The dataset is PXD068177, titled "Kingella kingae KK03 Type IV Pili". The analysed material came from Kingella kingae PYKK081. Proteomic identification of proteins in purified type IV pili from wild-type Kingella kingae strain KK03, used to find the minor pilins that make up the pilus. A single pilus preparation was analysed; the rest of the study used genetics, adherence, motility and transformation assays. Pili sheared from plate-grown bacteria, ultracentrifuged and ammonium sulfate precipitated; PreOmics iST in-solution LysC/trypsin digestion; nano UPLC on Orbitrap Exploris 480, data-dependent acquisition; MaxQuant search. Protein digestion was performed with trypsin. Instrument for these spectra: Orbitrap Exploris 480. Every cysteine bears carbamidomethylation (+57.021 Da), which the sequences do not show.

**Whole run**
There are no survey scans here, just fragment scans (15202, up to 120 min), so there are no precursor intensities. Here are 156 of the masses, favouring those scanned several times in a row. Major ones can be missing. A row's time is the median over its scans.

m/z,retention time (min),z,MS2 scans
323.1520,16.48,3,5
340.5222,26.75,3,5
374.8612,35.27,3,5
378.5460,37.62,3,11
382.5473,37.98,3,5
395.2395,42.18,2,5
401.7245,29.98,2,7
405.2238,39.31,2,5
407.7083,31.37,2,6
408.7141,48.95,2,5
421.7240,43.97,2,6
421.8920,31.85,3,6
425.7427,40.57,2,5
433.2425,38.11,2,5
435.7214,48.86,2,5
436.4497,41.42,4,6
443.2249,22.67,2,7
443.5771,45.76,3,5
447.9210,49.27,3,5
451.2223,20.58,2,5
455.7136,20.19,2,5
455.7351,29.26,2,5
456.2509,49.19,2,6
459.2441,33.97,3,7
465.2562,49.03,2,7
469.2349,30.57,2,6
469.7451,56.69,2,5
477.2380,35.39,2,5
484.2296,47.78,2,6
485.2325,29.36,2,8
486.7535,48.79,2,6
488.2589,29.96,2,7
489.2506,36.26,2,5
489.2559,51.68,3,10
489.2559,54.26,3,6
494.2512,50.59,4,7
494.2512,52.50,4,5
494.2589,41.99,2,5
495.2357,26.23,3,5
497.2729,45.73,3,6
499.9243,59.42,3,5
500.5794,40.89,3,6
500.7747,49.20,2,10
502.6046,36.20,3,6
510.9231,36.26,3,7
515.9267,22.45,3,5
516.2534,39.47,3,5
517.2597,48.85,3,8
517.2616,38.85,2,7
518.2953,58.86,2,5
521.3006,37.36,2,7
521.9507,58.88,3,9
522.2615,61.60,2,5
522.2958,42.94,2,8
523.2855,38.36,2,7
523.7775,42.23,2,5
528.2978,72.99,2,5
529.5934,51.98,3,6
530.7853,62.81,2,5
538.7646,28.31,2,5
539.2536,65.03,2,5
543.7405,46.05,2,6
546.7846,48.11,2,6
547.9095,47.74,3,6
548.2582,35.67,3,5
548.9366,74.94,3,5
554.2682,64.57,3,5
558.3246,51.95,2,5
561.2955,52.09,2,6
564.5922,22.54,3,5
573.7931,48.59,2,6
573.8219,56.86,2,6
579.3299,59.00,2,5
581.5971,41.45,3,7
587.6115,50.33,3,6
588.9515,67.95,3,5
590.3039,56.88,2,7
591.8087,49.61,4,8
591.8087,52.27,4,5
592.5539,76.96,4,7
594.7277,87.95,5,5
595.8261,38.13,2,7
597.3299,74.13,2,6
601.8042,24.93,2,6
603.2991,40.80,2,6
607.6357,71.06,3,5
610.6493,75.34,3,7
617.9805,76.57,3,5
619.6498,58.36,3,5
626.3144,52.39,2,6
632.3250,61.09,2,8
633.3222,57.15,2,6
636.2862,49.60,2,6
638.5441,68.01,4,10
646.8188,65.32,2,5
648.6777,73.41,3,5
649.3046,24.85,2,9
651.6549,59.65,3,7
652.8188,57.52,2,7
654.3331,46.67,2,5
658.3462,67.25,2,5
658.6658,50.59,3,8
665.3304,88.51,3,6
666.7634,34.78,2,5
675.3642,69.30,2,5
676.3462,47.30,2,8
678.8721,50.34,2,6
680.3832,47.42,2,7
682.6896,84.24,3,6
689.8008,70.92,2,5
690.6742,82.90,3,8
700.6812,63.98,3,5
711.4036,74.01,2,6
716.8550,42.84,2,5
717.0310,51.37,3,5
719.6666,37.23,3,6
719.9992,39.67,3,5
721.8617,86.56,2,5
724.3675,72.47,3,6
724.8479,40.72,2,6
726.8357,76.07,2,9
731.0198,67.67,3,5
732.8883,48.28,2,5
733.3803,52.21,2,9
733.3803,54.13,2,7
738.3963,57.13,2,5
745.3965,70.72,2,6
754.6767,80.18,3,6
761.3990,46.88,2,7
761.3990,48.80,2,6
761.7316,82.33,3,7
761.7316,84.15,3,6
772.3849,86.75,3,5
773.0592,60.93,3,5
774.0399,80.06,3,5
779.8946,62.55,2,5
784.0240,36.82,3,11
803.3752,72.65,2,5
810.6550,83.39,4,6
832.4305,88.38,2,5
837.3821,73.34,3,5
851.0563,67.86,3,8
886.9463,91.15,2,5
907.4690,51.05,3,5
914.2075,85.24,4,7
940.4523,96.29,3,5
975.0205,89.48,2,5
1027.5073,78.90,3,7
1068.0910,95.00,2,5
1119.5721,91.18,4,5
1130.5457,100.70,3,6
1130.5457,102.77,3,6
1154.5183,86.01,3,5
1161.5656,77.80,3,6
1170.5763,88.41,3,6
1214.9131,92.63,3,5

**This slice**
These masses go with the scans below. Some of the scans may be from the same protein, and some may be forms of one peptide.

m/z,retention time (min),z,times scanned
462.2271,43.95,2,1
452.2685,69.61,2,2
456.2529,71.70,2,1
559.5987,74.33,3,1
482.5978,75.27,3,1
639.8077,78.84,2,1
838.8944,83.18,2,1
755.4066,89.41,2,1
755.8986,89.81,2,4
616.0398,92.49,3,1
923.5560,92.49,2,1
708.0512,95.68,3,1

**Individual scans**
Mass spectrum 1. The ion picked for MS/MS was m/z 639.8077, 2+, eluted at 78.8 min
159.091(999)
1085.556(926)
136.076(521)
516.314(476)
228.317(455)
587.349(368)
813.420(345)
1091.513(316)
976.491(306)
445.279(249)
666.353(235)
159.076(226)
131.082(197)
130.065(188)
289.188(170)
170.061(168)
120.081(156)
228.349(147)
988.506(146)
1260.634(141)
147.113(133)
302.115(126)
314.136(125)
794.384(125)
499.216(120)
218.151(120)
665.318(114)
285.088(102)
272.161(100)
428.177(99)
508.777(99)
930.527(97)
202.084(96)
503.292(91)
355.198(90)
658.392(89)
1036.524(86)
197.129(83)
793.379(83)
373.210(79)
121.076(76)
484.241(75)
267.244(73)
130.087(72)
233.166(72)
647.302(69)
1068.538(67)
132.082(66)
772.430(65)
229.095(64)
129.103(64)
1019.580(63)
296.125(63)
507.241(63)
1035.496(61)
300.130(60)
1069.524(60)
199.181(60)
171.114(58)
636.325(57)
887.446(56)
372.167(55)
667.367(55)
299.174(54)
Fragment assignments: [(120.081, "Imm-F"), (136.076, "Imm-Y"), (159.091, "Imm-W"), (302.115, "b2"), (503.292, "y4"), (666.353, "y5"), (813.420, "y6"), (976.491, "y7"), (1091.513, "y8")]
Proposed peptide: WDYFYQVTR as its M+1 isotope, 0.90
From: Outer membrane protein assembly factor BamE (smpA, A0AAX2J703)

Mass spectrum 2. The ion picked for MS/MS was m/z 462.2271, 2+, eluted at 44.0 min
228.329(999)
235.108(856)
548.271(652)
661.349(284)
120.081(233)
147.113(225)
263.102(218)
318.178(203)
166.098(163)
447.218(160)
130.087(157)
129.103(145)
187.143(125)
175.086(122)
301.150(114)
Fragment assignments: [(120.081, "Imm-F"), (129.103, "y1-18"), (130.087, "y1-17"), (147.113, "y1"), (235.108, "a2"), (263.102, "b2"), (301.150, "y3-17"), (318.178, "y3"), (447.218, "y4"), (548.271, "y5"), (661.349, "y6")]
Proposed peptide: DFITENGK, 0.99
From: Small ribosomal subunit protein bS18 (rpsR, A0AAX2J4Q3)

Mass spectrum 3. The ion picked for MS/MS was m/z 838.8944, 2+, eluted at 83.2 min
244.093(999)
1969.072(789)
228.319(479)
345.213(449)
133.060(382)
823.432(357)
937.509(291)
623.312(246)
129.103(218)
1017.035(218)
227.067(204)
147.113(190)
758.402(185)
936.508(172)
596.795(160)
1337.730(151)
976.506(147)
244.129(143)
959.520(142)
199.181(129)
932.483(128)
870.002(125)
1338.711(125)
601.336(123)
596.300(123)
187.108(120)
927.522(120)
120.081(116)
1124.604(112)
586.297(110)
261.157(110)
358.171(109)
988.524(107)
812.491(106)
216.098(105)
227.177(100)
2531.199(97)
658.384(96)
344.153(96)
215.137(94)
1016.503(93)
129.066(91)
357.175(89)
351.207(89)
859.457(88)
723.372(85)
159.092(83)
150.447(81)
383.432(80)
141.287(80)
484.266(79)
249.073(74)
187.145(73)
Fragment assignments: [(120.081, "Imm-F"), (159.092, "Imm-W"), (216.098, "a2"), (227.067, "b2-17"), (244.093, "b2"), (976.506, "y7")]
Proposed peptide: QDRWDYFYQVTR, 0.60
From: Outer membrane protein assembly factor BamE (smpA, A0AAX2J703), if the peptide is right

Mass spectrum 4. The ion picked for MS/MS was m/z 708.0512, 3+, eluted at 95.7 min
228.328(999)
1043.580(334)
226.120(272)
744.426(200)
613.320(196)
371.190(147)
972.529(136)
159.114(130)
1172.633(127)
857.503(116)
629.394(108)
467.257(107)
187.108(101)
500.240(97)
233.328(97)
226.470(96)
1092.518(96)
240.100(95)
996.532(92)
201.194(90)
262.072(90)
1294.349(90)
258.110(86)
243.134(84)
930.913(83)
Fragment assignments: [(243.134, "b2"), (371.190, "b3"), (500.240, "b4"), (613.320, "b5"), (629.394, "y5"), (744.426, "y6"), (857.503, "y7"), (972.529, "y8"), (996.532, "y17-17^2"), (1043.580, "y9")]
Proposed peptide: IEQELPQIQADLDDLLLR, 0.99
From: Serine--tRNA ligase (serS, A0AAX2J5Y2)

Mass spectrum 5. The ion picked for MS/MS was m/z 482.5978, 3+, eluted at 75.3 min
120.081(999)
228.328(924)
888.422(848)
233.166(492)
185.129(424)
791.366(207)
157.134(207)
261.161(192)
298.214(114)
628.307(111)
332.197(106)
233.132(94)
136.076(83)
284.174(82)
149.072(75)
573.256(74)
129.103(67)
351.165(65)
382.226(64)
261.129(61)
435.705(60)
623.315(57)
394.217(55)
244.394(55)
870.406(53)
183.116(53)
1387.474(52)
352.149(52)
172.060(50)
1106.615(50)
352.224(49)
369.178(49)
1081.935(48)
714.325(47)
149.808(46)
Fragment assignments: [(120.081, "Imm-F"), (129.103, "y1-18"), (136.076, "Imm-Y"), (157.134, "internal-LA-28"), (185.129, "internal-LA"), (233.166, "a2"), (261.161, "b2"), (284.174, "y2"), (298.214, "internal-LAL"), (332.197, "b3"), (435.705, "y7-18^2"), (628.307, "y5"), (791.366, "y6"), (870.406, "y7-18"), (888.422, "y7")]
Proposed peptide: FLALLPYTDQHK, 0.99
From: Small ribosomal subunit protein bS18 (rpsR, A0AAX2J4Q3)

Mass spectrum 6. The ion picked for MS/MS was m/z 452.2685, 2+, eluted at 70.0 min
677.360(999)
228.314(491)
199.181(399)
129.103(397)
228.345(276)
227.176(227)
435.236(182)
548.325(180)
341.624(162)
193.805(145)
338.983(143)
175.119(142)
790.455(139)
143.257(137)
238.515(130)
Fragment assignments: [(175.119, "y1"), (199.181, "a2"), (227.176, "b2"), (435.236, "y3"), (548.325, "y4"), (677.360, "y5"), (790.455, "y6")]
Proposed peptide: LLELPYR, 0.99
From: Serine--tRNA ligase (serS, A0AAX2J5Y2)

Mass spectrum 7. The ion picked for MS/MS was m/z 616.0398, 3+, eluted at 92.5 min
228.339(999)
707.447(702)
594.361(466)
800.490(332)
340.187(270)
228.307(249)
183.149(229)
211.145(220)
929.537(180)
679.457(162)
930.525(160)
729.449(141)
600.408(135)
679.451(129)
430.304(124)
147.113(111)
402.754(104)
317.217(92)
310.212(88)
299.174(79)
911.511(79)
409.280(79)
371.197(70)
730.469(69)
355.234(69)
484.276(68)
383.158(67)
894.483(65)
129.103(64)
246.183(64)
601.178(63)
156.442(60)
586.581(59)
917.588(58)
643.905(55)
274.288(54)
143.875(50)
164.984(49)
Fragment assignments: [(129.103, "y1-18"), (147.113, "y1"), (183.149, "a2"), (211.145, "b2"), (246.183, "y2"), (299.174, "internal-QGI"), (310.212, "b3"), (317.217, "y3"), (340.187, "internal-PLE"), (355.234, "internal-AVLA"), (409.280, "b4"), (430.304, "y4"), (594.361, "b6"), (600.408, "y6"), (679.451, "a7"), (707.447, "b7"), (729.449, "y7"), (800.490, "y8"), (911.511, "y9-18"), (917.588, "b9"), (929.537, "y9")]
Proposed peptide: LPVVQGIPLEAEAVLAVK, 0.99
From: Outer membrane protein assembly factor BamE (smpA, A0AAX2J703)

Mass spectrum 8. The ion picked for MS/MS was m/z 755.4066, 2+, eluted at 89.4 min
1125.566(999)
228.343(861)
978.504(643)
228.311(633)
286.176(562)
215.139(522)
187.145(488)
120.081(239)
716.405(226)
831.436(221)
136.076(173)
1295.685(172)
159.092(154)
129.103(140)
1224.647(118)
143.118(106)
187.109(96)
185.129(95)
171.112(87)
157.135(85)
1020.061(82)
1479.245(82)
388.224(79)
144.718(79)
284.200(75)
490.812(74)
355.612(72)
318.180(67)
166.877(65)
Fragment assignments: [(120.081, "Imm-F"), (143.118, "internal-AV-28"), (157.135, "internal-LA-28"), (171.112, "internal-AV"), (185.129, "internal-LA"), (187.109, "internal-VS"), (187.145, "a2"), (215.139, "b2"), (286.176, "b3"), (318.180, "internal-AVF"), (716.405, "y7"), (831.436, "y8"), (978.504, "y9"), (1125.566, "y10"), (1224.647, "y11"), (1295.685, "y12")]
Proposed peptide: TLAVFFDANGLVSR, 0.90
From: Outer membrane protein assembly factor BamE (smpA, A0AAX2J703)

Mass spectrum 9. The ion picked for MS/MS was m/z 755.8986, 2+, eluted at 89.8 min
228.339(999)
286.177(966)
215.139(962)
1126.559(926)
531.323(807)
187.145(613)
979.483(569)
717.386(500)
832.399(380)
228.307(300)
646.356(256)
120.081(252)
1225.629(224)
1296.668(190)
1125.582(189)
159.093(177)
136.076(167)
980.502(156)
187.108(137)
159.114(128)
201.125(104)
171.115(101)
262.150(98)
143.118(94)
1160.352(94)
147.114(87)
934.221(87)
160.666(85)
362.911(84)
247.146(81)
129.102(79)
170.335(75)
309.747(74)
Compared with scan 8, the neutral mass is about 0.98 Da heavier. Shared peaks include scan 8's b2 and b3. Moved by the same mass: that scan's y7 to 717.386, y9 to 979.483, y10 to 1126.559, y11 to 1225.629, y12 to 1296.668.
Fragment assignments: [(120.081, "Imm-F"), (143.118, "internal-AV-28"), (159.114, "internal-VS-28"), (171.115, "internal-AV"), (187.108, "internal-VS"), (187.145, "a2"), (215.139, "b2"), (247.146, "internal-VF"), (262.150, "y2"), (286.177, "b3"), (531.323, "y5"), (646.356, "y6"), (717.386, "y7"), (832.399, "y8"), (979.483, "y9"), (1126.559, "y10"), (1225.629, "y11"), (1296.668, "y12")]
Proposed peptide: TLAVFFDAN[+0.9840]GLVSR, 0.99
From: Outer membrane protein assembly factor BamE (smpA, A0AAX2J703)

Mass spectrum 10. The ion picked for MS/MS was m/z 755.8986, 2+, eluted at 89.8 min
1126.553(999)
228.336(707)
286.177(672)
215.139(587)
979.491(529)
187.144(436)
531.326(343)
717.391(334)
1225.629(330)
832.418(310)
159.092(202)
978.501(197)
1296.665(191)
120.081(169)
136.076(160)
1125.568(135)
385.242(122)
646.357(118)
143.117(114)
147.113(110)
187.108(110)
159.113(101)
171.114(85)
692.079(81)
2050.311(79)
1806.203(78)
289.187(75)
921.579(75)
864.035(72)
The same precursor as scan 9 and at about the same time. The peaks in common include scan 9's y5, y6, y7, y8, y9, y10, y11 and y12.
Fragment assignments: [(120.081, "Imm-F"), (143.117, "internal-AV-28"), (159.113, "internal-VS-28"), (171.114, "internal-AV"), (187.108, "internal-VS"), (187.144, "a2"), (215.139, "b2"), (286.177, "b3"), (385.242, "b4"), (531.326, "y5"), (646.357, "y6"), (717.391, "y7"), (832.418, "y8"), (979.491, "y9"), (1126.553, "y10"), (1225.629, "y11"), (1296.665, "y12")]
Proposed peptide: TLAVFFDAN[+0.9840]GLVSR, 0.99
From: Outer membrane protein assembly factor BamE (smpA, A0AAX2J703)

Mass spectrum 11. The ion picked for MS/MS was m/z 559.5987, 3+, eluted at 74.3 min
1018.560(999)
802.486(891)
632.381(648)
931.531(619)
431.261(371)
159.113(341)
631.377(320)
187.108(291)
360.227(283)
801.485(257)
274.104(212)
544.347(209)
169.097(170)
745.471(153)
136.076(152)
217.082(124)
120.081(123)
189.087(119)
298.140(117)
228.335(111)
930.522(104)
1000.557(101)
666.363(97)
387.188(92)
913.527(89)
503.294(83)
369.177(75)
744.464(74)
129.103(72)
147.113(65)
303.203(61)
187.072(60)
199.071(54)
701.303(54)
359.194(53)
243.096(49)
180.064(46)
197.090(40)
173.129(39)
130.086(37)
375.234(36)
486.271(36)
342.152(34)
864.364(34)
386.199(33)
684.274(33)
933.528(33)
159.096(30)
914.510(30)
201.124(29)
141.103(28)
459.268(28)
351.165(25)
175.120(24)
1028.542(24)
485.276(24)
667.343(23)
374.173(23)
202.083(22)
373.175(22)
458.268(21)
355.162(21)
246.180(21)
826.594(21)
Fragment assignments: [(120.081, "Imm-F"), (136.076, "Imm-Y"), (175.120, "y1"), (342.152, "b5-18^2"), (375.234, "y3"), (485.276, "y4-18"), (486.271, "y4-17"), (503.294, "y4"), (666.363, "y5"), (684.274, "b5-17"), (701.303, "b5"), (864.364, "b6")]
Proposed peptide: QDRWDYFYQVTR, 0.90
From: Outer membrane protein assembly factor BamE (smpA, A0AAX2J703)
Likely co-fragmented peptide: VSEGLSLAGGVK, charge 2, m/z 558.82; its peaks: y1 147.113, b2 187.108, y2 246.180, y3 303.203, y4 360.227, b4 373.175, y5 431.261, y6 544.347, y7 631.377, y8 744.464, y9 801.485, y10 930.522

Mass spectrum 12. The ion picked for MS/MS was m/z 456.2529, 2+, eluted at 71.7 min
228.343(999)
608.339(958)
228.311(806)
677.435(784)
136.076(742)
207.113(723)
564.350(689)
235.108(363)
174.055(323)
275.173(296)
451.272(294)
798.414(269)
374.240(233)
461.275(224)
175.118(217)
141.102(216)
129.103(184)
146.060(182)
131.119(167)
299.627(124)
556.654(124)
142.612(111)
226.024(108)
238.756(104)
Fragment assignments: [(136.076, "Imm-Y"), (175.118, "y1"), (207.113, "a2"), (235.108, "b2"), (461.275, "b4"), (608.339, "b5")]
Proposed peptide: YALLFER, 0.90
From: DNA polymerase III subunit alpha (dnaE, A0AAX2J1X3)

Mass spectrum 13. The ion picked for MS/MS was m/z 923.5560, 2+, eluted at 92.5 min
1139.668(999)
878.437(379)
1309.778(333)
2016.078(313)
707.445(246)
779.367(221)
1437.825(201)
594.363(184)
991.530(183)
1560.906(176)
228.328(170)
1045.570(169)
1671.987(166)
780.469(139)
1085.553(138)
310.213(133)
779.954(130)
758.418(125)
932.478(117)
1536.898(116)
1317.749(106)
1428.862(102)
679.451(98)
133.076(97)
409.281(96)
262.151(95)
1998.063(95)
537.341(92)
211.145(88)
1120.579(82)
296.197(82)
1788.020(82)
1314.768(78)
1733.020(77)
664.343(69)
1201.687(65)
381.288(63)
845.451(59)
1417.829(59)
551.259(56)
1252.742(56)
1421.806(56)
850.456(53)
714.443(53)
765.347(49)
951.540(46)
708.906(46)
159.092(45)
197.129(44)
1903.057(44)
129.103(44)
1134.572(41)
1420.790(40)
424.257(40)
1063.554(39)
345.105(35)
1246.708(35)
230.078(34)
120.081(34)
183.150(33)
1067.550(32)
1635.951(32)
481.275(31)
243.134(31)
Same neutral mass as scan 7, in a different charge state and at about the same time. The peaks in common include scan 7's b2, b3, b4, b6 and b7.
Fragment assignments: [(129.103, "y1-18"), (183.150, "a2"), (211.145, "b2"), (296.197, "internal-PVV"), (310.213, "b3"), (381.288, "a4"), (409.281, "b4"), (424.257, "internal-PVVQ"), (481.275, "internal-PVVQG"), (537.341, "b5"), (594.363, "b6"), (679.451, "a7"), (707.445, "b7"), (1139.668, "y11"), (1246.708, "b12"), (1252.742, "y12"), (1309.778, "y13"), (1317.749, "b13"), (1437.825, "y14"), (1536.898, "y15"), (1733.020, "y17")]
Proposed peptide: LPVVQGIPLEAEAVLAVK, 0.99
From: Outer membrane protein assembly factor BamE (smpA, A0AAX2J703)

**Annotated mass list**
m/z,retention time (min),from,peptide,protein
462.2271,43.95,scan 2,DFITENGK,rpsR
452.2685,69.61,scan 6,LLELPYR,serS
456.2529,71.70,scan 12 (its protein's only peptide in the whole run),YALLFER,dnaE (rests on one peptide)
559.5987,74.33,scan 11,QDRWDYFYQVTR,smpA
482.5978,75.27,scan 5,FLALLPYTDQHK,rpsR
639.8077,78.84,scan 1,WDYFYQVTR as its M+1 isotope,smpA
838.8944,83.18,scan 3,QDRWDYFYQVTR (uncertain),"smpA, if the peptide is right"
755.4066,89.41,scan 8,TLAVFFDANGLVSR,smpA
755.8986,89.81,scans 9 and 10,TLAVFFDAN[+0.9840]GLVSR,smpA
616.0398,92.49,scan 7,LPVVQGIPLEAEAVLAVK,smpA
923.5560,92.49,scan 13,LPVVQGIPLEAEAVLAVK,smpA
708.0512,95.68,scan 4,IEQELPQIQADLDDLLLR,serS

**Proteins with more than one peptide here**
- Scans 1, 7, 8, 9, 10, 11 and 13: 4 peptides of Outer membrane protein assembly factor BamE (smpA, A0AAX2J703). These scans cover residues 30-47, 70-81 and 90-103 of its 125 residues. Scan 3 may belong here too.
- Scans 2 and 5: 2 peptides of Small ribosomal subunit protein bS18 (rpsR, A0AAX2J4Q3). These scans cover residues 32-39 and 65-76 of its 76 residues.
- Scans 4 and 6: 2 peptides of Serine--tRNA ligase (serS, A0AAX2J5Y2). These scans cover residues 87-104 and 318-324 of its 432 residues.